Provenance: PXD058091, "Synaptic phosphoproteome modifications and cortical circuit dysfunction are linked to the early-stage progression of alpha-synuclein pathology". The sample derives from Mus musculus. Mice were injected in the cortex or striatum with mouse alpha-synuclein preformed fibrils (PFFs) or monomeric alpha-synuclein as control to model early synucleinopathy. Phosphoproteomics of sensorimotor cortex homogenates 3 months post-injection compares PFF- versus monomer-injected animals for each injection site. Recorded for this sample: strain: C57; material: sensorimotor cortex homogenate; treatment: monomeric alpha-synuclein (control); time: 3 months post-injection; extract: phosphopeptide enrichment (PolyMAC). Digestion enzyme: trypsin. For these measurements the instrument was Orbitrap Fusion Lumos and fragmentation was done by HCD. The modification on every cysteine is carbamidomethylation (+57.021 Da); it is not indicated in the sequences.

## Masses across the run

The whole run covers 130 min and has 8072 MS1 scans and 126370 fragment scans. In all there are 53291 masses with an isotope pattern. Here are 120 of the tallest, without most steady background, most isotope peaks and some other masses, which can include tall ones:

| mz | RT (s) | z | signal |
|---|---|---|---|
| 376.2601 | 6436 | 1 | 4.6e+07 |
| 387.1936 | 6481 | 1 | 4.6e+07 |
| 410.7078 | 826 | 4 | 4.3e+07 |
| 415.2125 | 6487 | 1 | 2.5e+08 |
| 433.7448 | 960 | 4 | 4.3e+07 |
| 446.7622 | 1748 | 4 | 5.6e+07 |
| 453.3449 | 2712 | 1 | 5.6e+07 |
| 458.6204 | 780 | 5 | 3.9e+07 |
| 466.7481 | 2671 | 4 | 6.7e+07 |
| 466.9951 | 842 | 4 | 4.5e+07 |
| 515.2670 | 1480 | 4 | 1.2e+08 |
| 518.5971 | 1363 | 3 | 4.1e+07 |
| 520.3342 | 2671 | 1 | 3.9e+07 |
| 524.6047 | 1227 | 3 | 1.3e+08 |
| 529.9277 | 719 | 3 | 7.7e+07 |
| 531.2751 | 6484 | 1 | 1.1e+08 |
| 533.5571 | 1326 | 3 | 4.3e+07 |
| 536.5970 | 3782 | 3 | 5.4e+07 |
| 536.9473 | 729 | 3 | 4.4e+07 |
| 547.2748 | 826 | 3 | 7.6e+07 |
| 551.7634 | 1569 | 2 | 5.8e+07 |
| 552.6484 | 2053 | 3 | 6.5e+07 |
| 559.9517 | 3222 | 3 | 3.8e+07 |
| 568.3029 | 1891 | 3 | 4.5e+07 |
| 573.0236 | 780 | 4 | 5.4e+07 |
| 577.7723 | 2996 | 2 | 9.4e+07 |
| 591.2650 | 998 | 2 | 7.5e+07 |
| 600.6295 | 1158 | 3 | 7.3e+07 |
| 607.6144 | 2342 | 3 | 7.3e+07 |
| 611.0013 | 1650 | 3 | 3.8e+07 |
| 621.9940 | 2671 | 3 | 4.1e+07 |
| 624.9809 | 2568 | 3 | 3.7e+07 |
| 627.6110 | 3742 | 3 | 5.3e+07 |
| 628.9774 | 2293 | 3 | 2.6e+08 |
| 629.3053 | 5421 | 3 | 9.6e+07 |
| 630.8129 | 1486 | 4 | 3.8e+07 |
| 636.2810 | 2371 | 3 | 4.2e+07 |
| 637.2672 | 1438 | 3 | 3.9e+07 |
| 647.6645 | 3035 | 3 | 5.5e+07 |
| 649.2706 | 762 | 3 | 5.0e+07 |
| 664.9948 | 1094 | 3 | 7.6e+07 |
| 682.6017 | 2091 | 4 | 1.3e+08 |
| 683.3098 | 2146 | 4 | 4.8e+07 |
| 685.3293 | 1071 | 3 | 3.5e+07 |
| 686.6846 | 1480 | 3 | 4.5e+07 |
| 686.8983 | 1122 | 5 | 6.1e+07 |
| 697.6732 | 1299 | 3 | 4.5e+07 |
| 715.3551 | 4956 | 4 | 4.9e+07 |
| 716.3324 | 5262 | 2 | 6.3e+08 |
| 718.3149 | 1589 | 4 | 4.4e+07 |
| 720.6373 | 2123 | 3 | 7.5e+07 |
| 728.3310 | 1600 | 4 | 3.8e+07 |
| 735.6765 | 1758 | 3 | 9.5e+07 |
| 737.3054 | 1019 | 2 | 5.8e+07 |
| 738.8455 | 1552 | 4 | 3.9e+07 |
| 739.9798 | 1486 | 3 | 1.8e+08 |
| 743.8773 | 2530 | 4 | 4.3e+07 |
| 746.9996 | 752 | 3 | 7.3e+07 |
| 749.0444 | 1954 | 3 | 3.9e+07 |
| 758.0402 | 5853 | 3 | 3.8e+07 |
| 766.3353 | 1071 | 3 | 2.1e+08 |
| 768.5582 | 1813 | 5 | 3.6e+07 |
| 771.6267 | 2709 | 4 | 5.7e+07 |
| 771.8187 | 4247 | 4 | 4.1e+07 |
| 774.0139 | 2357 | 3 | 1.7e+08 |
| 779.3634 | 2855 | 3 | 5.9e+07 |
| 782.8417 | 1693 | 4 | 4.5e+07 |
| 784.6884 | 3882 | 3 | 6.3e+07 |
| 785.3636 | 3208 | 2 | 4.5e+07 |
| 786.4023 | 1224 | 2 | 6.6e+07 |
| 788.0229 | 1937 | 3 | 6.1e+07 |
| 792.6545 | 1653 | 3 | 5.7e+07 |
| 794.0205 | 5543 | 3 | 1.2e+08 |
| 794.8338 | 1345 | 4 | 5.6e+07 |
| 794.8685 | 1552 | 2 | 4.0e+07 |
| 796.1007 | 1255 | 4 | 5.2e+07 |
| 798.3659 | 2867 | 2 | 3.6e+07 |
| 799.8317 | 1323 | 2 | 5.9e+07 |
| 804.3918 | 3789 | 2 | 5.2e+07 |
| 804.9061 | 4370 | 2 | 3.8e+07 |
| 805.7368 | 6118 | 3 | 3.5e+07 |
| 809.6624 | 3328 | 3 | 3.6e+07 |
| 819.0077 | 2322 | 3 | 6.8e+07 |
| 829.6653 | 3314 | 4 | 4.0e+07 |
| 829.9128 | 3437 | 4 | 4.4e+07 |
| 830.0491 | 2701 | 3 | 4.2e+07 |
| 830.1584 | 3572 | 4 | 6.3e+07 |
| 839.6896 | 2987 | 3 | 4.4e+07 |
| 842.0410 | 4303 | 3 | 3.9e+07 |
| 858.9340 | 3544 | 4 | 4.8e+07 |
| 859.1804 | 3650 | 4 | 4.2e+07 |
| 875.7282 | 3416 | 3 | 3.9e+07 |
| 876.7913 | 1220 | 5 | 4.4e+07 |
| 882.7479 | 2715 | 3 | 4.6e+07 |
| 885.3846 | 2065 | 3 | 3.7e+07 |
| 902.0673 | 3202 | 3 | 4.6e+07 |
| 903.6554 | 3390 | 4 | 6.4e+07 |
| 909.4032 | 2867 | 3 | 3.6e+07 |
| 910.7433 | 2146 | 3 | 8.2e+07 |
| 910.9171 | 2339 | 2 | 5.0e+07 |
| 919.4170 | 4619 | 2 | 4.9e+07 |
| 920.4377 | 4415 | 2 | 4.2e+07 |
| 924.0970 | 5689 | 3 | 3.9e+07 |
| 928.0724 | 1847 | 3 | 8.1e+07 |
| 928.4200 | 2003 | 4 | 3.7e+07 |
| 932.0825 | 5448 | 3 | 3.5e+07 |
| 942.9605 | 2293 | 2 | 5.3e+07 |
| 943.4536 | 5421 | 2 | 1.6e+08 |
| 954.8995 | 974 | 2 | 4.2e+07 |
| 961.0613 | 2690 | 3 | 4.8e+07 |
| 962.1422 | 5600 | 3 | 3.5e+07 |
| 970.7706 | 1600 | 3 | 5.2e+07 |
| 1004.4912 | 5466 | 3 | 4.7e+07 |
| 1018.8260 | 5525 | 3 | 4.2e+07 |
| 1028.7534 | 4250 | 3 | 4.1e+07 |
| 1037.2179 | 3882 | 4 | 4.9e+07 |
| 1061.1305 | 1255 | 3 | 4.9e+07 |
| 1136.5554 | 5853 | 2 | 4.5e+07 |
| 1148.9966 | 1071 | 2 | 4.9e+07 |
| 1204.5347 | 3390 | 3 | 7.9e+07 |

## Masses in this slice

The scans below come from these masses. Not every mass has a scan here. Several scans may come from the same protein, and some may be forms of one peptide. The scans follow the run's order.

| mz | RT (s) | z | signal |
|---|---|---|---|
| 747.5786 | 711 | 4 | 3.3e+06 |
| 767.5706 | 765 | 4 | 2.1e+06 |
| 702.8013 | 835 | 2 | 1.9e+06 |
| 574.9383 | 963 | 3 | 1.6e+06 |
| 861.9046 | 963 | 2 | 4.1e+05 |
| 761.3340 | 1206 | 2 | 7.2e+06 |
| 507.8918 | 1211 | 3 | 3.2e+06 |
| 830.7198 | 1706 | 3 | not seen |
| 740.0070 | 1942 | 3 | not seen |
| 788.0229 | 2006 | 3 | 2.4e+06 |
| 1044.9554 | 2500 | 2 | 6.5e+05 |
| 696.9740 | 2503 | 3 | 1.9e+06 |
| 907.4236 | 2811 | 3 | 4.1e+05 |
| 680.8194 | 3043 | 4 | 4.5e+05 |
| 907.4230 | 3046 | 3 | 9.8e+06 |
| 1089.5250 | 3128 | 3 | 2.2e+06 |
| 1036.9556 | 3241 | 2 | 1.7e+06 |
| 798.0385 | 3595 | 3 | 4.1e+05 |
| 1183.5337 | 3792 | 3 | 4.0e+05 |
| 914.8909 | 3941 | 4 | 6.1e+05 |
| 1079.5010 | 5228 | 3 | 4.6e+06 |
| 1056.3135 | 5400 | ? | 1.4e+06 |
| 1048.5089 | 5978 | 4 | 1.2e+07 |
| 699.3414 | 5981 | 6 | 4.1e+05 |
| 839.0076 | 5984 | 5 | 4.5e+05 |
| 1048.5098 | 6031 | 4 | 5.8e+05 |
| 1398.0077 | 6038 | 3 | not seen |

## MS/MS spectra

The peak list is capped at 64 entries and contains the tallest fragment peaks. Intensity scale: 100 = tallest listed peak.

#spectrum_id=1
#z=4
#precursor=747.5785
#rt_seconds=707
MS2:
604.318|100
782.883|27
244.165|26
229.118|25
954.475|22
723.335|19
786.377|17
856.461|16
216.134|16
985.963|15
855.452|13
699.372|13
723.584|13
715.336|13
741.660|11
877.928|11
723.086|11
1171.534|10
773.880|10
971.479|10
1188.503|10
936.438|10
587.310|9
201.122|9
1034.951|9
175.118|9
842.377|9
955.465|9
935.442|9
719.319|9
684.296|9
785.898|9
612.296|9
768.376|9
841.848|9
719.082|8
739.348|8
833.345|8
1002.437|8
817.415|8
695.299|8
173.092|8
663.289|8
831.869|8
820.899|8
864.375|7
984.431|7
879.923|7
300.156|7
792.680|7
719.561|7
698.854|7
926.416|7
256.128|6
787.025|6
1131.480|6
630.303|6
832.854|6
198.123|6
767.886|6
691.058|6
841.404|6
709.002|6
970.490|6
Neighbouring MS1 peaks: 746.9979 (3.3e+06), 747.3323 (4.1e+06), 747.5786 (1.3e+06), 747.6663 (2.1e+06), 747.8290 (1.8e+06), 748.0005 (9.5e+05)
Potential peptides:
  IDASKNEEDEGHSNSS[Phospho]PRHTEAAAAQR: fair
  IDASKNEEDEGHSNS[Phospho]SPRHTEAAAAQR: speculative
Interpreted peaks for the leading candidate:
  175.118 y1
  817.415 y8
  954.475 y9
  604.318 y11^2
  831.869 y15^2
  229.118 b2
  300.156 b3
  1002.437 b9
  1131.480 b10
  1188.503 b11
  663.289 b12^2
  782.883 y15-H3PO4^2
  879.923 y17-H3PO4^2
  612.296 b6-NH3
  984.431 b9-H2O
  841.848 b16-H3PO4^2
  201.122 a2
  723.086 p-H3PO4^4
  723.335 p-H3PO4^4+i
  723.584 p-H3PO4^4+2i

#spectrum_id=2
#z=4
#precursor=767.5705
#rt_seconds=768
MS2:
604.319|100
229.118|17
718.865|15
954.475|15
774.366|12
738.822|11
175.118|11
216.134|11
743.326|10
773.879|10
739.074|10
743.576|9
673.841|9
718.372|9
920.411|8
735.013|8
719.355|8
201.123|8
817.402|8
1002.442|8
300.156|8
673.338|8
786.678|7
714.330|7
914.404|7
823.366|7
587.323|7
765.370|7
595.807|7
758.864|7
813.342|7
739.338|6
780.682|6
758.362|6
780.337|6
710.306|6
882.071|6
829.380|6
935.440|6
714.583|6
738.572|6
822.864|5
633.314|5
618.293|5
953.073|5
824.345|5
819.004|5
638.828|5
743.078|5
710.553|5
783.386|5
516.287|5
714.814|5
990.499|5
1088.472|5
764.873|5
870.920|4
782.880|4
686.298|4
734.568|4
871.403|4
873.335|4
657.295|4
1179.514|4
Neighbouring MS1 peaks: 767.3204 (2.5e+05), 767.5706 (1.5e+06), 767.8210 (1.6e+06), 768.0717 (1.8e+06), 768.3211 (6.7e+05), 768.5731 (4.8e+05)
Potential peptides:
  IDASKNEEDEGHS[Phospho]NSS[Phospho]PRHTEAAAAQR: tentative
  IDASKNEEDEGHSNS[Phospho]S[Phospho]PRHTEAAAAQR: tentative
Interpreted peaks for the leading candidate:
  175.118 y1
  516.287 y5
  587.323 y6
  817.402 y8
  954.475 y9
  604.319 y11^2
  229.118 b2
  300.156 b3
  758.362 b7
  1002.442 b9
  595.807 y11-NH3^2
  638.828 y12-H3PO4^2
  822.864 y15-H3PO4^2
  201.123 a2
  743.078 p-H3PO4^4
  743.326 p-H3PO4^4+i
  743.576 p-H3PO4^4+2i
  823.366 y15-H3PO4^2+i

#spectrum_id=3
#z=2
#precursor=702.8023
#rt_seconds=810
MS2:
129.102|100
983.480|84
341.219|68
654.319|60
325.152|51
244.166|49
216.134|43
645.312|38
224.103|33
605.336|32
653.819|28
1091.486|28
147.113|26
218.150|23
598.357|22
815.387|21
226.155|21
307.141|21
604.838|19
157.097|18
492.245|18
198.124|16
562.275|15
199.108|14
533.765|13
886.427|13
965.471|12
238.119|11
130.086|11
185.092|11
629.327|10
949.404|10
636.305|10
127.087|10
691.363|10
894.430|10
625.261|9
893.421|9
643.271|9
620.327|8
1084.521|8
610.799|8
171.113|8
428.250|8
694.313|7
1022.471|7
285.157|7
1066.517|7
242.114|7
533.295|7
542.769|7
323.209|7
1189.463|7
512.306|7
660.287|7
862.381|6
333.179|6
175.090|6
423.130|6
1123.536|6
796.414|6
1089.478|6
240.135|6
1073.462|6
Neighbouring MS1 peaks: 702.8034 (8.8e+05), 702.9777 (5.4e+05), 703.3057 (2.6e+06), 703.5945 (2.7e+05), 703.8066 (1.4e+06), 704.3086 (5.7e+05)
Potential peptides:
  SKS[Phospho]ESDASSLDAK: firm
Interpreted peaks:
  147.113 y1
  218.150 y2
  333.179 y3
  533.295 y5
  620.327 y6
  691.363 y7
  893.421 y9
  1022.471 y10
  1189.463 y11
  216.134 b2
  129.102 y1-H2O
  130.086 y1-NH3
  428.250 y4-H2O
  1091.486 y11-H3PO4
  198.124 b2-H2O
  199.108 b2-NH3
  285.157 b3-H3PO4
  1089.478 b11-H3PO4
  894.430 y9+i

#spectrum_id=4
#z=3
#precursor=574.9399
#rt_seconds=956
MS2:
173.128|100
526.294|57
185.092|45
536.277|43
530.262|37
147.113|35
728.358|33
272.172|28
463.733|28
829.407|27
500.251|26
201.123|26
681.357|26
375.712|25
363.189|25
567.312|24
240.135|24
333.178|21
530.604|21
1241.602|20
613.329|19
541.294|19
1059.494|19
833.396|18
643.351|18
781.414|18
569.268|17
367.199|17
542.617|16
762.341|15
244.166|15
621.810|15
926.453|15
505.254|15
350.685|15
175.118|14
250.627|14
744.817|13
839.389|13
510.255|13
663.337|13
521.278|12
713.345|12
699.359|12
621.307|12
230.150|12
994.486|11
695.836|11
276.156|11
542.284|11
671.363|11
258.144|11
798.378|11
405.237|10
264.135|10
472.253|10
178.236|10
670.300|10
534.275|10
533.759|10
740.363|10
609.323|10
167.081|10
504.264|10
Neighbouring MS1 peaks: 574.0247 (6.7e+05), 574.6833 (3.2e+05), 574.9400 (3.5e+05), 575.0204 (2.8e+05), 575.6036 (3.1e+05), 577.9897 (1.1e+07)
Potential peptides:
  ETTKVGT[Phospho]PTDIHSEK: firm
Interpreted peaks:
  147.113 y1
  276.156 y2
  363.189 y3
  500.251 y4
  250.627 y4^2
  613.329 y5
  728.358 y6
  829.407 y7
  926.453 y8
  463.733 y8^2
  258.144 y2-H2O
  505.254 y9-H3PO4^2
  533.759 y10-H3PO4^2
  541.294 b5-H2O
  699.359 b7-H3PO4
  542.284 p-H3PO4^3
  569.268 p-NH3^3
  542.617 p-H3PO4^3+i

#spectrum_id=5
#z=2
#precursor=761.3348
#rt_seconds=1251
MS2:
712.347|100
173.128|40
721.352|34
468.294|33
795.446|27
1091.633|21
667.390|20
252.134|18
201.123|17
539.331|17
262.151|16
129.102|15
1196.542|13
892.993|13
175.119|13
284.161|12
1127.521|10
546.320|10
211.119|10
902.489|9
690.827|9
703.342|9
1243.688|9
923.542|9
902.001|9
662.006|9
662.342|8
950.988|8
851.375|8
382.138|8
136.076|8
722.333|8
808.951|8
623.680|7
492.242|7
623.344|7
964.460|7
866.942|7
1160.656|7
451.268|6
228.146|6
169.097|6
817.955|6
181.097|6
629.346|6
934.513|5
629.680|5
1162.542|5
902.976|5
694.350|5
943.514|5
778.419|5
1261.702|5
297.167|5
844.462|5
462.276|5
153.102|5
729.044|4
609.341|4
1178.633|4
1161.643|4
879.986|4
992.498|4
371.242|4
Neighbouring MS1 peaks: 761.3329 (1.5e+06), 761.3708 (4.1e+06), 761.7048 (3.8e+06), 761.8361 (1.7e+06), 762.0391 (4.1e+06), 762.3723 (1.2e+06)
Potential peptides:
  ARS[Phospho]YIETETESR: firm
Interpreted peaks:
  175.119 y1
  262.151 y2
  492.242 y4
  722.333 y6
  851.375 y7
  964.460 y8
  1127.521 y9
  228.146 b2
  1196.542 y10-H3PO4
  211.119 b2-NH3
  297.167 b3-H3PO4
  1162.542 b10-H3PO4
  712.347 p-H3PO4^2
  136.076 imm(Y)

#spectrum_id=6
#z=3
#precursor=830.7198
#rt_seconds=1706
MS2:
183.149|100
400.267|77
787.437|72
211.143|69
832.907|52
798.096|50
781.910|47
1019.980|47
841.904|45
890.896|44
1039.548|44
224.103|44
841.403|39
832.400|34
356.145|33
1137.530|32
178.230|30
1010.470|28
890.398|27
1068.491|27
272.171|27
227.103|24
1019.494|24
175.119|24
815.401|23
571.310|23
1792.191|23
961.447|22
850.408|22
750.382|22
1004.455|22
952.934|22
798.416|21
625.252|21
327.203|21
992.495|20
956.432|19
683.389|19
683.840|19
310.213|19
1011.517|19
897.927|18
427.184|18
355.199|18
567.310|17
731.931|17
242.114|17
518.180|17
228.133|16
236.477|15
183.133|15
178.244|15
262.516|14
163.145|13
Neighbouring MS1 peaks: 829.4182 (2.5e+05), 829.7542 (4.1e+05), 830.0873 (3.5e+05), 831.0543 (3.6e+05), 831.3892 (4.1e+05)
Potential peptides:
  GSPIVQEPEEASEPKEESS[Phospho]PRK: good
  GSPIVQEPEEASEPKEES[Phospho]SPRK: speculative
Interpreted peaks for the leading candidate:
  400.267 y3
  890.398 y15^2
  1068.491 y18^2
  242.114 b3
  355.199 b4
  1039.548 y9-H3PO4
  841.403 y15-H3PO4^2
  1019.494 y18-H3PO4^2
  224.103 b3-H2O
  327.203 a4
  310.213 int. PIV
  356.145 int. EPE
  427.184 int. PEEA
  841.904 y15-H3PO4^2+i
  890.896 y15^2+i

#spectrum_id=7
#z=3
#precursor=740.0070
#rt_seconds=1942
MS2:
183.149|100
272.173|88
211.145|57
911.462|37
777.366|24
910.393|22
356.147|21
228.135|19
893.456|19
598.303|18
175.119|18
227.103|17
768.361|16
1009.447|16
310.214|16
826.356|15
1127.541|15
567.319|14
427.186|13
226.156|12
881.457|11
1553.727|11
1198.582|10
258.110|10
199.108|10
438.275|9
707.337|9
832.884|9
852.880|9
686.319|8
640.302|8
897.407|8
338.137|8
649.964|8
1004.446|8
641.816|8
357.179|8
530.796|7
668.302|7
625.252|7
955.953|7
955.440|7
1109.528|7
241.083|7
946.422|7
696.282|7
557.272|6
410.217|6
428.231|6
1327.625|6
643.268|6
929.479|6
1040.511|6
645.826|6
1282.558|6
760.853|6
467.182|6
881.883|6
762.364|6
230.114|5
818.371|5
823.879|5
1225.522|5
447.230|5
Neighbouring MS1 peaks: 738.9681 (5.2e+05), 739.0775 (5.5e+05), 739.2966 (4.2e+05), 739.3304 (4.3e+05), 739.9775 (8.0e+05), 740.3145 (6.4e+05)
Potential peptides:
  PIVQEPEEASEPKEESS[Phospho]PR: good
  PIVQEPEEASEPKEES[Phospho]SPR: speculative
Interpreted peaks for the leading candidate:
  175.119 y1
  272.173 y2
  1009.447 y8
  1225.522 y10
  826.356 y14^2
  1004.446 y17^2
  211.145 b2
  310.214 b3
  438.275 b4
  567.319 b5
  428.231 y4-H3PO4
  557.272 y5-H3PO4
  686.319 y6-H3PO4
  911.462 y8-H3PO4
  1040.511 y9-H3PO4
  1127.541 y10-H3PO4
  1198.582 y11-H3PO4
  1327.625 y12-H3PO4
  1553.727 y14-H3PO4
  777.366 y14-H3PO4^2
  881.883 y15-H2O^2
  955.440 y17-H3PO4^2
  183.149 a2
  707.337 p-H3PO4^3
  199.108 int. EP-CO
  226.156 int. PK
  227.103 int. EP
  228.135 int. VQ
  230.114 int. QE-CO
  258.110 int. QE
  338.137 int. EPE-H2O
  356.147 int. EPE
  357.179 int. VQE
  427.186 int. PEEA

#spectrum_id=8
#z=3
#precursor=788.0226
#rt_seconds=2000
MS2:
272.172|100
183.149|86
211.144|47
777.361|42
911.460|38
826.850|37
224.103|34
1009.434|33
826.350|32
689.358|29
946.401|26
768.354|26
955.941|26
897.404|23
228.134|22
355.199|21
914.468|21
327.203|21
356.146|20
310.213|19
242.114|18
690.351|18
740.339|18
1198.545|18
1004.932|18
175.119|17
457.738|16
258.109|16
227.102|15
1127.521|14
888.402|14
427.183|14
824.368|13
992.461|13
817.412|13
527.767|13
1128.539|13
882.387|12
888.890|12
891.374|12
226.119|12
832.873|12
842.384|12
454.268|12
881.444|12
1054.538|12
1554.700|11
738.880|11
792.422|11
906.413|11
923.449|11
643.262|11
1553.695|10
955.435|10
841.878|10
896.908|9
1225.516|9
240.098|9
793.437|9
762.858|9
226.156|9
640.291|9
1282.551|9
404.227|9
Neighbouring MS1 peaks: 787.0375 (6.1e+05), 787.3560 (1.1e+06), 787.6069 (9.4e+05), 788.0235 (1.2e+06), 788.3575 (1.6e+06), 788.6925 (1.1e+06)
Compared with scan 6, the neutral mass is about 128.09 Da lighter. Shared peaks include scan 6's b3 and b4. Moved by the same mass, divided by the ion's charge: scan 6's y3 to 272.172 (y2 here), y15^2 to 826.350 (y14^2 here).
Potential peptides:
  GSPIVQEPEEASEPKEESS[Phospho]PR: fair
  GSPIVQEPEEASEPKEES[Phospho]SPR: speculative
Interpreted peaks for the leading candidate:
  175.119 y1
  272.172 y2
  1009.434 y8
  1225.516 y10
  826.350 y14^2
  242.114 b3
  355.199 b4
  454.268 b5
  911.460 y8-H3PO4
  1553.695 y14-H3PO4
  777.361 y14-H3PO4^2
  841.878 y15-H3PO4^2
  955.435 y17-H3PO4^2
  224.103 b3-H2O
  327.203 a4
  310.213 int. PIV
  356.146 int. EPE
  427.183 int. PEEA
  643.262 int. PEEASE
  826.850 y14^2+i
  842.384 y15-H3PO4^2+i
  1554.700 y14-H3PO4+i

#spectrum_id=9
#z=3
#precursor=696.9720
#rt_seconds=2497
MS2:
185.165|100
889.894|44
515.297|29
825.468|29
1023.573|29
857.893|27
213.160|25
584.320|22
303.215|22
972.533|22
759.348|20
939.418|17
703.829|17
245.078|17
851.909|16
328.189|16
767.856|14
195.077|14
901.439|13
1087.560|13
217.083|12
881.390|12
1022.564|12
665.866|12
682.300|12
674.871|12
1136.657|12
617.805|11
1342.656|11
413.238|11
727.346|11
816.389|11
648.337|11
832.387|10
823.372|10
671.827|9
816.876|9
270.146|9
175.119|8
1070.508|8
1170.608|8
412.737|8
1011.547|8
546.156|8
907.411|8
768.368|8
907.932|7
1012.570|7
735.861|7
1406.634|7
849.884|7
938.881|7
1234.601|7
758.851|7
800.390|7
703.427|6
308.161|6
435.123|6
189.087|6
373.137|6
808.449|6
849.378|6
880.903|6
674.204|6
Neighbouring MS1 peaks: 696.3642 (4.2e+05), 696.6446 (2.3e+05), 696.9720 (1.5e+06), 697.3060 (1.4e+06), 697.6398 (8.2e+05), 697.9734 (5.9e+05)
Potential peptides:
  IVDEQGDM[Oxidation]DFQIS[Phospho]PDRK: firm
Interpreted peaks:
  303.215 y2
  515.297 y4
  682.300 y5
  1070.508 y8
  938.881 y15^2
  213.160 b2
  328.189 b3
  584.320 y5-H3PO4
  825.468 y7-H3PO4
  413.238 y7-H3PO4^2
  972.533 y8-H3PO4
  1087.560 y9-H3PO4
  1234.601 y10-H3PO4
  617.805 y10-H3PO4^2
  1406.634 y12-H3PO4
  703.829 y12-H3PO4^2
  767.856 y13-H3PO4^2
  889.894 y15-H3PO4^2
  939.418 y16-H3PO4^2
  185.165 a2
  217.083 int. DE-CO
  245.078 int. DE
  373.137 int. DEQ
  435.123 int. GDM[Oxidation]D

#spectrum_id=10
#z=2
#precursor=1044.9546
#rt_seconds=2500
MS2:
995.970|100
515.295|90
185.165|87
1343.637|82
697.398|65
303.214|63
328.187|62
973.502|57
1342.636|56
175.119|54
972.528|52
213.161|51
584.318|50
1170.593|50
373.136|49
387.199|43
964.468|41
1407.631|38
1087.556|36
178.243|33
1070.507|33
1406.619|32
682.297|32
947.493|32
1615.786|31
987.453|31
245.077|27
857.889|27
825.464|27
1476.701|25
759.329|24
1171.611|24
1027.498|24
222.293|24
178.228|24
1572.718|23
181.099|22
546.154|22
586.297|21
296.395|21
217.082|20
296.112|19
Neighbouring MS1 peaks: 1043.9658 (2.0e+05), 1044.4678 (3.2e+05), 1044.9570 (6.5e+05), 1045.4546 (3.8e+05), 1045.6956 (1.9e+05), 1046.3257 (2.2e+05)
Same neutral mass as scan 9, in a different charge state and at about the same time. Recurring here: that scan's b2, b3, y2, y4, y5 and y8.
Potential peptides:
  IVDEQGDM[Oxidation]DFQIS[Phospho]PDRK: firm
Interpreted peaks:
  303.214 y2
  515.295 y4
  682.297 y5
  1070.507 y8
  213.161 b2
  328.187 b3
  1407.631 b12
  584.318 y5-H3PO4
  697.398 y6-H3PO4
  825.464 y7-H3PO4
  972.528 y8-H3PO4
  1087.556 y9-H3PO4
  1406.619 y12-H3PO4
  185.165 a2
  995.970 p-H3PO4^2
  217.082 int. DE-CO
  245.077 int. DE
  373.136 int. DEQ

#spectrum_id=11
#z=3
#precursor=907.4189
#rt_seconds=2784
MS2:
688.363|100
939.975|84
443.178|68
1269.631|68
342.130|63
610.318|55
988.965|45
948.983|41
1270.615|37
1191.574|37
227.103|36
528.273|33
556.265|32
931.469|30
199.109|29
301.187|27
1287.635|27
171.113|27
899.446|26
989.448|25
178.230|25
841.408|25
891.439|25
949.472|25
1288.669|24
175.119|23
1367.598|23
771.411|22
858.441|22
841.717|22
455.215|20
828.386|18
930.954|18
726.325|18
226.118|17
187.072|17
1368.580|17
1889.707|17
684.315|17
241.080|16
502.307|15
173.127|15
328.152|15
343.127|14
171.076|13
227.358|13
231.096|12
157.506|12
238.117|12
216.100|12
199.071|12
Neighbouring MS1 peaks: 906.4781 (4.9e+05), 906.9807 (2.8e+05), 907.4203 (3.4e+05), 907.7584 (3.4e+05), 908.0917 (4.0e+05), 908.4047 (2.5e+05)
Potential peptides:
  TPEDISTPPEGTKPCLQT[Phospho]PVTSER: good
Interpreted peaks:
  175.119 y1
  688.363 y6
  1367.598 y11
  684.315 y11^2
  988.965 y17^2
  199.109 b2
  328.152 b3
  443.178 b4
  556.265 b5
  841.408 b8
  771.411 y7-H3PO4
  899.446 y8-H3PO4
  1269.631 y11-H3PO4
  891.439 y16-H3PO4^2
  939.975 y17-H3PO4^2
  726.325 b7-H2O
  171.113 a2
  187.072 int. EG
  227.103 int. PE
  342.130 int. PED
  455.215 int. PEDI
  610.318 int. PPEGTK

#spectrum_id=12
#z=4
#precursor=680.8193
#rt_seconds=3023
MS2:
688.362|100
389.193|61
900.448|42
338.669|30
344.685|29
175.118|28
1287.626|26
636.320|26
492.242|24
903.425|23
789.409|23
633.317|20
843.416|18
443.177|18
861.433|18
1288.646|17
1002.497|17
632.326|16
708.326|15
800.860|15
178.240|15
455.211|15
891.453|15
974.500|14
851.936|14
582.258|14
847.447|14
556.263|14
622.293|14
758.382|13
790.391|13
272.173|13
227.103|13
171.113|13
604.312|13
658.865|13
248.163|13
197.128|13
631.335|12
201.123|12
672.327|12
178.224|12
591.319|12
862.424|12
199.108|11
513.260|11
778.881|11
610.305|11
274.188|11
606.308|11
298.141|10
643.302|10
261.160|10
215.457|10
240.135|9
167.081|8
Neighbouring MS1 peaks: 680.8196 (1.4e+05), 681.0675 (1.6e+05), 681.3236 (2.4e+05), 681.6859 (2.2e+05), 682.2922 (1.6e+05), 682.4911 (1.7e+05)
Same neutral mass as scan 11, at another charge, but 4 min later. A modification may sit on another residue here, which would move the fragments between the two sites. Shared peaks include that scan's b2, b4, b5, y1 and y6.
Potential peptides:
  TPEDIST[Phospho]PPEGTKPCLQTPVTSER: fair
  TPEDISTPPEGT[Phospho]KPCLQTPVTSER: speculative
  TPEDIS[Phospho]TPPEGTKPCLQTPVTSER: speculative
Interpreted peaks for the leading candidate:
  175.118 y1
  492.242 y4
  591.319 y5
  688.362 y6
  344.685 y6^2
  789.409 y7
  1287.626 y11
  851.936 y15^2
  900.448 y16^2
  199.108 b2
  443.177 b4
  556.263 b5
  643.302 b6
  778.881 y14-NH3^2
  843.416 y15-NH3^2
  891.453 y16-H2O^2
  171.113 a2
  197.128 int. PV
  201.123 int. IS
  227.103 int. PE
  455.211 int. PEDI

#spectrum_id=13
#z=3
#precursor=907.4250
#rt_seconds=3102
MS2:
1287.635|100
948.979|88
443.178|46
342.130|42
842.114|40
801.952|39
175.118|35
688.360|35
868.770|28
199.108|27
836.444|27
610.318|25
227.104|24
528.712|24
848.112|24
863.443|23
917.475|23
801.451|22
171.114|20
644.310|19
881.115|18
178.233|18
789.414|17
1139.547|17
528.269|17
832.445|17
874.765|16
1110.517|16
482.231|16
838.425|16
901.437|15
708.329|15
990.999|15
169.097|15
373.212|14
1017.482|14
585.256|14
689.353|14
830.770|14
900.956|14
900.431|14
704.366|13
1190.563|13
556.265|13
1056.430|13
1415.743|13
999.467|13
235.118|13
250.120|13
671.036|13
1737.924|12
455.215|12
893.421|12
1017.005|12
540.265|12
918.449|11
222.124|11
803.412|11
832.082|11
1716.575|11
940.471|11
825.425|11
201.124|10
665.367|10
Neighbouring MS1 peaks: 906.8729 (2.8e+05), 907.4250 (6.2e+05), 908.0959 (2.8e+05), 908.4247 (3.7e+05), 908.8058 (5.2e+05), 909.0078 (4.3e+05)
Same precursor as scan 11, but 5 min later. A modification may sit on another residue here, which would move the fragments between the two sites. Shared peaks include that scan's b2, b4, b5, y1 and y6.
Potential peptides:
  TPEDIST[Phospho]PPEGTKPCLQTPVTSER: fair
  TPEDIS[Phospho]TPPEGTKPCLQTPVTSER: speculative
Interpreted peaks for the leading candidate:
  175.118 y1
  688.360 y6
  789.414 y7
  917.475 y8
  1190.563 y10
  1287.635 y11
  644.310 y11^2
  1415.743 y12
  948.979 y17^2
  1139.547 y20^2
  199.108 b2
  443.178 b4
  556.265 b5
  900.431 y8-NH3
  940.471 y17-NH3^2
  171.114 a2
  528.269 a5
  874.765 p-H3PO4^3
  342.130 int. PED
  455.215 int. PEDI
  610.318 int. PPEGTK
  901.437 y8-NH3+i

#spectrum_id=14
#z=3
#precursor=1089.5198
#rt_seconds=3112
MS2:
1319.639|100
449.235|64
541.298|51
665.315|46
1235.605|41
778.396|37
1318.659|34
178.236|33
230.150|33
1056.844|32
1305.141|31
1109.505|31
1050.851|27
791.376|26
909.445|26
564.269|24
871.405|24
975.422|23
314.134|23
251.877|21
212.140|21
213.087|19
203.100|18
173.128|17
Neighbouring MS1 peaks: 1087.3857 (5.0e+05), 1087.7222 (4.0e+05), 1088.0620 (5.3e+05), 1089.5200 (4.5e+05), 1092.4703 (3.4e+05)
Potential peptides:
  ET[Phospho]TKVGTPTDIHSEKELPITN[Deamidated]DITDSSQK as its M+1 isotope: good
Interpreted peaks:
  449.235 y4
  564.269 y5
  665.315 y6
  778.396 y7
  1109.505 y10
  1319.639 y12
  1305.141 y24-H2O^2
  213.087 b2-H3PO4
  314.134 b3-H3PO4
  541.298 b5-H3PO4
  212.140 int. TK-H2O
  230.150 int. TK

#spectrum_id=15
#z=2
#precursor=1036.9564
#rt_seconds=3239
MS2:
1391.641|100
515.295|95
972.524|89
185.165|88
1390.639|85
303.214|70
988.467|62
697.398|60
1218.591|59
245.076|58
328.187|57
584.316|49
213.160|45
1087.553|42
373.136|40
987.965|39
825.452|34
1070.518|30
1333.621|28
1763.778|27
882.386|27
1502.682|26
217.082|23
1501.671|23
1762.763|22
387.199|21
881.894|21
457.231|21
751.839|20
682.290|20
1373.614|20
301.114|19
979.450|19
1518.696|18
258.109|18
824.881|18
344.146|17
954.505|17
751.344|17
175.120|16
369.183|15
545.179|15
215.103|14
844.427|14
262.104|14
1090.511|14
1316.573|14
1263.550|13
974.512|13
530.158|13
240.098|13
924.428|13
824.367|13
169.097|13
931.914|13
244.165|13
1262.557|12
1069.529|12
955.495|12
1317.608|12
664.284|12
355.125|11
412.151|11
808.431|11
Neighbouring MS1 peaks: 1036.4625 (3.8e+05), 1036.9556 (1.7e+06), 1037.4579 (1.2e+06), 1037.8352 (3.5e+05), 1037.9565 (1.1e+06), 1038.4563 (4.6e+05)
Against scan 9, the neutral mass is about 16.00 Da lighter. The peaks in common include that scan's b2, b3, y2, y4 and y5.
Potential peptides:
  IVDEQGDMDFQIS[Phospho]PDRK: firm
Interpreted peaks:
  303.214 y2
  515.295 y4
  682.290 y5
  1316.573 y10
  213.160 b2
  328.187 b3
  457.231 b4
  584.316 y5-H3PO4
  664.284 y5-H2O
  697.398 y6-H3PO4
  825.452 y7-H3PO4
  972.524 y8-H3PO4
  1087.553 y9-H3PO4
  1218.591 y10-H3PO4
  1333.621 y11-H3PO4
  1390.639 y12-H3PO4
  1518.696 y13-H3PO4
  1762.763 y15-H3PO4
  881.894 y15-H3PO4^2
  1373.614 b12-H2O
  185.165 a2
  987.965 p-H3PO4^2
  215.103 int. VD
  217.082 int. DE-CO
  240.098 int. EQ-H2O
  245.076 int. DE
  258.109 int. EQ
  301.114 int. QGD
  344.146 int. VDE
  355.125 int. DEQ-H2O
  373.136 int. DEQ
  988.467 p-H3PO4^2+i
  1391.641 y12-H3PO4+i
  1763.778 y15-H3PO4+i

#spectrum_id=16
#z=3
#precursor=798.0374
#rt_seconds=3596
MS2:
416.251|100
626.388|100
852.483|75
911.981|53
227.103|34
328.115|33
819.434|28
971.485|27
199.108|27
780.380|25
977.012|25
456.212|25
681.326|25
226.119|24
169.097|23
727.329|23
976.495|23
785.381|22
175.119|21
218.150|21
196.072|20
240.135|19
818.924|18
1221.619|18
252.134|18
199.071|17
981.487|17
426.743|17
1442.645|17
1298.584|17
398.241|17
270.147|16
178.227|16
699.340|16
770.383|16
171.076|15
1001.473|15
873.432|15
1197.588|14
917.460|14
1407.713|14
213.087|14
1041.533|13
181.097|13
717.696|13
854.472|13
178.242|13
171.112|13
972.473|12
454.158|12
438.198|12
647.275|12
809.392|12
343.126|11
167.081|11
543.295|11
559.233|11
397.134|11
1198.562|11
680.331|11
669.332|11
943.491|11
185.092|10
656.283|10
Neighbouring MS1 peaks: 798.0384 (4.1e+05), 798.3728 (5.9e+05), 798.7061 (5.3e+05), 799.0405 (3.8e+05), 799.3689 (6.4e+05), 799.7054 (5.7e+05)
Potential peptides:
  GS[Phospho]SEESVDEDRGLVPEPLPTAK: tentative
  GSS[Phospho]EESVDEDRGLVPEPLPTAK: tentative
Interpreted peaks for the leading candidate:
  218.150 y2
  416.251 y4
  626.388 y6
  852.483 y8
  426.743 y8^2
  818.924 y15^2
  911.981 y17^2
  976.495 y18^2
  398.241 y4-H2O
  343.126 b4-H3PO4
  1442.645 b14-H3PO4
  252.134 int. PTA-H2O
  270.147 int. PTA

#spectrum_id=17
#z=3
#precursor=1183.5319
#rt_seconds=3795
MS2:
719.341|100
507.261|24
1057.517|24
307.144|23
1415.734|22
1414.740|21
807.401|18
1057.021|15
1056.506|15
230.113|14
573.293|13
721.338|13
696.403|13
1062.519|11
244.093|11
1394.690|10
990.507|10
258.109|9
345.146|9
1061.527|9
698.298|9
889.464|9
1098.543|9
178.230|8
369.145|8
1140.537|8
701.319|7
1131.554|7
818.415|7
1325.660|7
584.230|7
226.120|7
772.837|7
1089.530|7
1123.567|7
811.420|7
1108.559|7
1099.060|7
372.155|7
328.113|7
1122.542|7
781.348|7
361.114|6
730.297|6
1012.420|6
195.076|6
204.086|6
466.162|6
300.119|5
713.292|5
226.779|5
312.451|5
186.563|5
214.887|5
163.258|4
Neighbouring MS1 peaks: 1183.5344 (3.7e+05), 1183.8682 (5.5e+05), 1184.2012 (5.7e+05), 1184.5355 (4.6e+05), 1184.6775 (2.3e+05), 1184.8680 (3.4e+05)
Potential peptides:
  TQDQQEYYVTT[Phospho]PGAEVEDPQKATAVPDSLCK: tentative
  TQDQQEYY[Phospho]VTTPGAEVEDPQKATAVPDSLCK: speculative
  TQDQQEYYVT[Phospho]TPGAEVEDPQKATAVPDSLCK: speculative
  TQDQQEY[Phospho]YVTTPGAEVEDPQKATAVPDSLCK: speculative
Interpreted peaks for the leading candidate:
  307.144 y2
  507.261 y4
  719.341 y6
  818.415 y7
  990.507 y9
  1061.527 y10
  1414.740 y13
  1056.506 y20^2
  230.113 b2
  345.146 b3
  730.297 b6
  701.319 y6-H2O
  328.113 b3-NH3
  584.230 b5-NH3
  226.120 int. PQ
  244.093 int. QD
  258.109 int. QE
  300.119 int. PDS
  372.155 int. QDQ
  1415.734 y13+i

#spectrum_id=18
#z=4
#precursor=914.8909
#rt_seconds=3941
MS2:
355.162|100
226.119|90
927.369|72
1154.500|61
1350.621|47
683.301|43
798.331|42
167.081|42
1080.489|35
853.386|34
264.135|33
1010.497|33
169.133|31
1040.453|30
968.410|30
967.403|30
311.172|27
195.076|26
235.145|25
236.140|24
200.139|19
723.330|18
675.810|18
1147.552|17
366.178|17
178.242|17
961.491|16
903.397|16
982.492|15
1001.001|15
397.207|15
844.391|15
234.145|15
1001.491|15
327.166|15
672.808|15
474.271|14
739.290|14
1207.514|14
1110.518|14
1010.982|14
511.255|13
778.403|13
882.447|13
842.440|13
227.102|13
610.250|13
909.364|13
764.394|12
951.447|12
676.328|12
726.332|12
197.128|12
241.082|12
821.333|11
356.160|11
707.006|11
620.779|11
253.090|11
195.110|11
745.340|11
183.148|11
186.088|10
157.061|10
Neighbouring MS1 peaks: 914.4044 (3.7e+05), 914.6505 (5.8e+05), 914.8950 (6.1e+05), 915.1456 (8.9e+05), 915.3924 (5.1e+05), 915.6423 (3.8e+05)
Potential peptides:
  YVS[Phospho]SDGTEKEEVTMQGMPQEPVNIEDGDNYSK: tentative
  YVSS[Phospho]DGTEKEEVTMQGMPQEPVNIEDGDNYSK: speculative
  YVSSDGT[Phospho]EKEEVTMQGMPQEPVNIEDGDNYSK: speculative
Interpreted peaks for the leading candidate:
  234.145 y2
  397.207 y3
  511.255 y4
  683.301 y6
  798.331 y7
  927.369 y8
  1040.453 y9
  1154.500 y10
  1350.621 y12
  675.810 y12^2
  909.364 y8-H2O
  821.333 b8-H3PO4
  1207.514 b11-H3PO4
  235.145 a2
  311.172 int. PVN
  355.162 int. PQE

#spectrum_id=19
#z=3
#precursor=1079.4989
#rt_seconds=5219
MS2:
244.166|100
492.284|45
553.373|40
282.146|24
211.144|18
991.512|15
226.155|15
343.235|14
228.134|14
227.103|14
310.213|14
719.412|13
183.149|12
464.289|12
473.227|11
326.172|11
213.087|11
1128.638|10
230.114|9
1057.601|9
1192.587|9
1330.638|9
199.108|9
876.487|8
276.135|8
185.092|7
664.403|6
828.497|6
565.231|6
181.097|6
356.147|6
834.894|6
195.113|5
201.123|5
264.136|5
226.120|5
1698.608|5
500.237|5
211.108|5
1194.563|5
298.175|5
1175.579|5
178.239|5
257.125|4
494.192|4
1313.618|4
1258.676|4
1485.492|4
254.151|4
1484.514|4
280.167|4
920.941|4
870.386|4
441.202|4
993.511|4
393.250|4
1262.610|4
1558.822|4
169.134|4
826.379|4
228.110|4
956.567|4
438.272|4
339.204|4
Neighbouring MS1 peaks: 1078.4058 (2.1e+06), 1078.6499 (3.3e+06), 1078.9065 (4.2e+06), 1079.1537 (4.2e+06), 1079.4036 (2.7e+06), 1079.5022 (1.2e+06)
Potential peptides:
  VQPPSPLPSSIDSNS[Phospho]S[Phospho]PEEATQFQPIVPK: speculative
  VQPPSPLPS[Phospho]SIDSNSS[Phospho]PEEATQFQPIVPK: speculative
  VQPPSPLPSS[Phospho]IDSNSS[Phospho]PEEATQFQPIVPK: speculative
  VQPPSPLPSSIDS[Phospho]NSS[Phospho]PEEATQFQPIVPK: speculative
Interpreted peaks for the leading candidate:
  244.166 y2
  343.235 y3
  553.373 y5
  828.497 y7
  956.567 y8
  1057.601 y9
  1128.638 y10
  228.134 b2
  719.412 b7
  226.155 y2-H2O
  664.403 y6-NH3
  211.108 b2-NH3
  264.136 int. PPS-H2O
  280.167 int. SPL-H2O
  282.146 int. PPS
  298.175 int. SPL
  310.213 int. PIV
  339.204 int. QPI
  356.147 int. PEE
  438.272 int. QPIV
  492.284 int. PPSPL
  500.237 int. PSSID

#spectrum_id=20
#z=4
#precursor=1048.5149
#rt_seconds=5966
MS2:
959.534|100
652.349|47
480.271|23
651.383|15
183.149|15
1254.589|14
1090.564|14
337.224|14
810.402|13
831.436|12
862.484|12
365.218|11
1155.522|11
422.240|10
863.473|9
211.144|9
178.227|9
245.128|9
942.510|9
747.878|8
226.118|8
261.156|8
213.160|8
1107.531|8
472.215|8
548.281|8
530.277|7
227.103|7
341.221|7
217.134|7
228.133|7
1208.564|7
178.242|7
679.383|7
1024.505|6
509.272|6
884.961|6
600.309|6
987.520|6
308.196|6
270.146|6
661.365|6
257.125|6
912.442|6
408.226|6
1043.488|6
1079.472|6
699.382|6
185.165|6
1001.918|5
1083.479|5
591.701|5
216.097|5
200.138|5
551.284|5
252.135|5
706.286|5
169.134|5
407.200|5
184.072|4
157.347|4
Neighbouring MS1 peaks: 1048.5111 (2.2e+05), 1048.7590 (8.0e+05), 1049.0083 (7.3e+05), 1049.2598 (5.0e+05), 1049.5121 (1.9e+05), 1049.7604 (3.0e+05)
Potential peptides:
  SQQQKPEEEAVSSSQS[Phospho]PTATEIPGPLGSGLMPPLPFFNK: tentative
  SQQQKPEEEAVSSS[Phospho]QSPTATEIPGPLGSGLMPPLPFFNK: speculative
  SQQQKPEEEAVSS[Phospho]SQSPTATEIPGPLGSGLMPPLPFFNK: speculative
  SQQQKPEEEAVS[Phospho]SSQSPTATEIPGPLGSGLMPPLPFFNK: speculative
Interpreted peaks for the leading candidate:
  261.156 y2
  408.226 y3
  652.349 y5
  862.484 y7
  959.534 y8
  480.271 y8^2
  1090.564 y9
  884.961 y17^2
  216.097 b2
  472.215 b4
  600.309 b5
  1155.522 b10
  1254.589 b11
  942.510 y8-NH3
  183.149 int. IP-CO
  211.144 int. IP
  217.134 int. PF-CO
  227.103 int. PE
  245.128 int. PF
  252.135 int. PGP
  257.125 int. QQ
  270.146 int. PTA
  308.196 int. PPL
  365.218 int. IPGP
  422.240 int. PGPLG
  509.272 int. PGPLGS
  699.382 int. PPLPFF

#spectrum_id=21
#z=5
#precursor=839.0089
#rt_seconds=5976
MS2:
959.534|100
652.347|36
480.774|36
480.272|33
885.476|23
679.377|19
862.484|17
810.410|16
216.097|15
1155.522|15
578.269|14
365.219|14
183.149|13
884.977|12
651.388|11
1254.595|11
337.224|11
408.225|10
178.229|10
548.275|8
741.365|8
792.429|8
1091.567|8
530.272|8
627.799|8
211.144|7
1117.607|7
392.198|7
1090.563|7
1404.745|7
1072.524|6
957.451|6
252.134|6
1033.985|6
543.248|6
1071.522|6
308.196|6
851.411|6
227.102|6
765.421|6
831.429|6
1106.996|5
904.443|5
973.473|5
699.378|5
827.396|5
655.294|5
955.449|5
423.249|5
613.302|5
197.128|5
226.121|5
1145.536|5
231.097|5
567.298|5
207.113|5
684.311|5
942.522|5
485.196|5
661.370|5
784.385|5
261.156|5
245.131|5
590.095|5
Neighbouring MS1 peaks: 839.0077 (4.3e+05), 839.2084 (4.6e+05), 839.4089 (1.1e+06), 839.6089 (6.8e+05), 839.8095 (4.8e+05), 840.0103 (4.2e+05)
Potential peptides:
  SQQQKPEEEAVSSSQS[Phospho]PTATEIPGPLGSGLMPPLPFFNK: tentative
  SQQQKPEEEAVSSS[Phospho]QSPTATEIPGPLGSGLMPPLPFFNK: speculative
  SQQQKPEEEAVSS[Phospho]SQSPTATEIPGPLGSGLMPPLPFFNK: speculative
  SQQQKPEEEAVS[Phospho]SSQSPTATEIPGPLGSGLMPPLPFFNK: speculative
Interpreted peaks for the leading candidate:
  261.156 y2
  408.225 y3
  652.347 y5
  765.421 y6
  862.484 y7
  959.534 y8
  480.272 y8^2
  1090.563 y9
  1404.745 y13
  884.977 y17^2
  216.097 b2
  955.449 b8
  1155.522 b10
  578.269 b10^2
  1254.595 b11
  627.799 b11^2
  183.149 int. IP-CO
  211.144 int. IP
  227.102 int. PE
  231.097 int. TE
  245.131 int. LM
  252.134 int. PGP
  308.196 int. PPL
  365.219 int. IPGP
  392.198 int. PFF
  655.294 int. PEEEAV
  480.774 y8^2+i
  885.476 y17^2+i
  1091.567 y9+i

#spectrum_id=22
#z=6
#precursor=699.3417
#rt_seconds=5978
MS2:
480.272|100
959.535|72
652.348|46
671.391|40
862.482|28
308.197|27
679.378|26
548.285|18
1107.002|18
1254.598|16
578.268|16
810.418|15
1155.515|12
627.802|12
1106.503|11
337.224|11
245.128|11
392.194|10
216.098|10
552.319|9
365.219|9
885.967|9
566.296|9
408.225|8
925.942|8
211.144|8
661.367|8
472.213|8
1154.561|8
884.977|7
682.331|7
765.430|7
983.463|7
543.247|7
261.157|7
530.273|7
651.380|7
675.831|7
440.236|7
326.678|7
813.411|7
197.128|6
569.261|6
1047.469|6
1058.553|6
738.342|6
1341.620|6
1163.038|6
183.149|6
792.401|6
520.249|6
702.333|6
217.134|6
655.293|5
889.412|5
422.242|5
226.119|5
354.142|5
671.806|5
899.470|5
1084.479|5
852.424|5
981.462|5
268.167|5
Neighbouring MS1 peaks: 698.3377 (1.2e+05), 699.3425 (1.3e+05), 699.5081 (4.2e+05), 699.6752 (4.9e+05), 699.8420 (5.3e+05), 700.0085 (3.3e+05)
Potential peptides:
  SQQQKPEEEAVSSSQS[Phospho]PTATEIPGPLGSGLMPPLPFFNK: tentative
  SQQQKPEEEAVSSS[Phospho]QSPTATEIPGPLGSGLMPPLPFFNK: speculative
  SQQQKPEEEAVSS[Phospho]SQSPTATEIPGPLGSGLMPPLPFFNK: speculative
Interpreted peaks for the leading candidate:
  261.157 y2
  408.225 y3
  652.348 y5
  326.678 y5^2
  765.430 y6
  862.482 y7
  959.535 y8
  480.272 y8^2
  884.977 y17^2
  216.098 b2
  472.213 b4
  1084.479 b9
  1155.515 b10
  578.268 b10^2
  1254.598 b11
  627.802 b11^2
  1341.620 b12
  569.261 b10-H2O^2
  1106.503 b21-H3PO4^2
  1163.038 b22-H3PO4^2
  183.149 int. IP-CO
  211.144 int. IP
  217.134 int. PF-CO
  245.128 int. PF
  268.167 int. IPG
  308.197 int. PPL
  365.219 int. IPGP
  422.242 int. PGPLG
  552.319 int. PPLPF
  655.293 int. PEEEAV
  1107.002 b21-H3PO4^2+i

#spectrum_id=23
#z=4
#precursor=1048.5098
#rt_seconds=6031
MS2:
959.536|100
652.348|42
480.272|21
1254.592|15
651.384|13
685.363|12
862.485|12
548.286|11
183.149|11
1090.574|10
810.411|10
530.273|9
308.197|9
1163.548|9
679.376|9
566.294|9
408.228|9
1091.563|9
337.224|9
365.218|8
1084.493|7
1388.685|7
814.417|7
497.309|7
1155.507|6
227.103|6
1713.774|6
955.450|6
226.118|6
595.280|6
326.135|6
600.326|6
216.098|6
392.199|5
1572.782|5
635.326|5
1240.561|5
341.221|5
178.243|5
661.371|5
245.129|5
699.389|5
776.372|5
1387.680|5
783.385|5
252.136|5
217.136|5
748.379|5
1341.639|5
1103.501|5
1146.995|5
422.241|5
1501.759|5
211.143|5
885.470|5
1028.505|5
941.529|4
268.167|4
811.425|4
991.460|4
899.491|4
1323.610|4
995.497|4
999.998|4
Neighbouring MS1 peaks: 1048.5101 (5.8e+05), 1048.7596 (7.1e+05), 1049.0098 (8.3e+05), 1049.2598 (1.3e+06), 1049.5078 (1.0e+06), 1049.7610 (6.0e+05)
Potential peptides:
  SQQQKPEEEAVSSSQS[Phospho]PTATEIPGPLGSGLMPPLPFFNK: tentative
  SQQQKPEEEAVSSS[Phospho]QSPTATEIPGPLGSGLMPPLPFFNK: speculative
  SQQQKPEEEAVSS[Phospho]SQSPTATEIPGPLGSGLMPPLPFFNK: speculative
Interpreted peaks for the leading candidate:
  408.228 y3
  652.348 y5
  862.485 y7
  959.536 y8
  480.272 y8^2
  1090.574 y9
  941.529 y18^2
  216.098 b2
  955.450 b8
  1084.493 b9
  1254.592 b11
  1341.639 b12
  1713.774 b33^2
  635.326 y5-NH3
  1323.610 b12-H2O
  991.460 b19-H3PO4^2
  1146.995 b21-NH3^2
  183.149 int. IP-CO
  211.143 int. IP
  217.136 int. PF-CO
  227.103 int. PE
  245.129 int. PF
  252.136 int. PGP
  268.167 int. IPG
  308.197 int. PPL
  365.218 int. IPGP
  392.199 int. PFF
  422.241 int. PGPLG
  699.389 int. PPLPFF

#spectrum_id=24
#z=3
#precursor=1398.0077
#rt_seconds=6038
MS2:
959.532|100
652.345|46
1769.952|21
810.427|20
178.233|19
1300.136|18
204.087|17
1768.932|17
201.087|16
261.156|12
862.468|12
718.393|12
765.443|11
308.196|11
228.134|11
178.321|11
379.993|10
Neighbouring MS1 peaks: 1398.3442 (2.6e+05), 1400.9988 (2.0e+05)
Potential peptides:
  SQQQKPEEEAVSSSQS[Phospho]PTATEIPGPLGSGLMPPLPFFNK as its M+1 isotope: speculative
  SQQQKPEEEAVS[Phospho]SSQSPTATEIPGPLGSGLMPPLPFFNK as its M+1 isotope: speculative
  S[Phospho]QQQKPEEEAVSSSQSPTATEIPGPLGSGLMPPLPFFNK as its M+1 isotope: speculative
  SQQQKPEEEAVSS[Phospho]SQSPTATEIPGPLGSGLMPPLPFFNK as its M+1 isotope: speculative
Interpreted peaks for the leading candidate:
  261.156 y2
  652.345 y5
  765.443 y6
  862.468 y7
  959.532 y8
  1768.932 y17
  201.087 int. EA
  308.196 int. PPL

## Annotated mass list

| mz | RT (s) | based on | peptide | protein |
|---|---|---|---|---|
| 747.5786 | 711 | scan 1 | IDASKNEEDEGHSNSS[Phospho]PRHTEAAAAQR (site uncertain) | Hnrnpd |
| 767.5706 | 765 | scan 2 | IDASKNEEDEGHS[Phospho]NSS[Phospho]PRHTEAAAAQR (site uncertain) | Hnrnpd |
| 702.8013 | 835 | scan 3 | SKS[Phospho]ESDASSLDAK | Ank2 |
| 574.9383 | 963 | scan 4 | ETTKVGT[Phospho]PTDIHSEK | Ank2 |
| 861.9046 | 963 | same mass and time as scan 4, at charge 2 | ETTKVGT[Phospho]PTDIHSEK | Ank2 |
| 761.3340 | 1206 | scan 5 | ARS[Phospho]YIETETESR | Ank2 |
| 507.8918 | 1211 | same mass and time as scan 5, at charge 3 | ARS[Phospho]YIETETESR | Ank2 |
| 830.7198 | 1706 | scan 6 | GSPIVQEPEEASEPKEESS[Phospho]PRK (site uncertain) | Ank2 |
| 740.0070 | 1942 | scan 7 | PIVQEPEEASEPKEESS[Phospho]PR (site uncertain) | Ank2 |
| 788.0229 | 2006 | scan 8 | GSPIVQEPEEASEPKEESS[Phospho]PR (site uncertain) | Ank2 |
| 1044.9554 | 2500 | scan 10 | IVDEQGDM[Oxidation]DFQIS[Phospho]PDRK | Ank2 |
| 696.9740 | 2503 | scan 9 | IVDEQGDM[Oxidation]DFQIS[Phospho]PDRK | Ank2 |
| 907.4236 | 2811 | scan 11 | TPEDISTPPEGTKPCLQT[Phospho]PVTSER | Ank2 |
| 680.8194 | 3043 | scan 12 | TPEDIST[Phospho]PPEGTKPCLQTPVTSER (site uncertain) | Ank2 |
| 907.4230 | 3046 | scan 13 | TPEDIST[Phospho]PPEGTKPCLQTPVTSER (site uncertain) | Ank2 |
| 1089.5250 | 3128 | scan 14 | ET[Phospho]TKVGTPTDIHSEKELPITN[Deamidated]DITDSSQK as its M+1 isotope | Ank2 |
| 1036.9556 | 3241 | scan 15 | IVDEQGDMDFQIS[Phospho]PDRK | Ank2 |
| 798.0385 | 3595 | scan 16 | GS[Phospho]SEESVDEDRGLVPEPLPTAK (site uncertain) | Ank2 |
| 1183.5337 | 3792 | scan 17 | TQDQQEYYVTT[Phospho]PGAEVEDPQKATAVPDSLCK (site uncertain) | Ank2 |
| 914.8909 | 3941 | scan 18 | YVS[Phospho]SDGTEKEEVTMQGMPQEPVNIEDGDNYSK (site uncertain) | Ank2 |
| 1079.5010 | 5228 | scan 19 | VQPPSPLPSSIDSNS[Phospho]S[Phospho]PEEATQFQPIVPK (only a guess) | Ank2, if the peptide is right |
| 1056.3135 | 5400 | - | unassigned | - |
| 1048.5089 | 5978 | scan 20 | SQQQKPEEEAVSSSQS[Phospho]PTATEIPGPLGSGLMPPLPFFNK (only a guess) | Rtn1, if the peptide is right |
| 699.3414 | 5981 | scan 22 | SQQQKPEEEAVSSSQS[Phospho]PTATEIPGPLGSGLMPPLPFFNK (uncertain) | Rtn1, if the peptide is right |
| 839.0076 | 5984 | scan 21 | SQQQKPEEEAVSSSQS[Phospho]PTATEIPGPLGSGLMPPLPFFNK (only a guess) | Rtn1, if the peptide is right |
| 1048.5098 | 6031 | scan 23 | SQQQKPEEEAVSSSQS[Phospho]PTATEIPGPLGSGLMPPLPFFNK (uncertain) | Rtn1, if the peptide is right |
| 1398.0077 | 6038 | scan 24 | SQQQKPEEEAVSSSQS[Phospho]PTATEIPGPLGSGLMPPLPFFNK as its M+1 isotope (only a guess) | Rtn1, if the peptide is right |

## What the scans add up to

- Scans 3, 4, 5, 6, 7, 8, 9, 10, 11, 12, 13, 14, 15, 16, 17 and 18: 12 peptides of Ankyrin-2 (Ank2, Q8C8R3). These scans cover residues 1698-1719, 2078-2094, 2226-2254, 3341-3353, 3360-3371, 3708-3784 and 3848-3879 of its 3898 residues. Scan 19 may belong here too.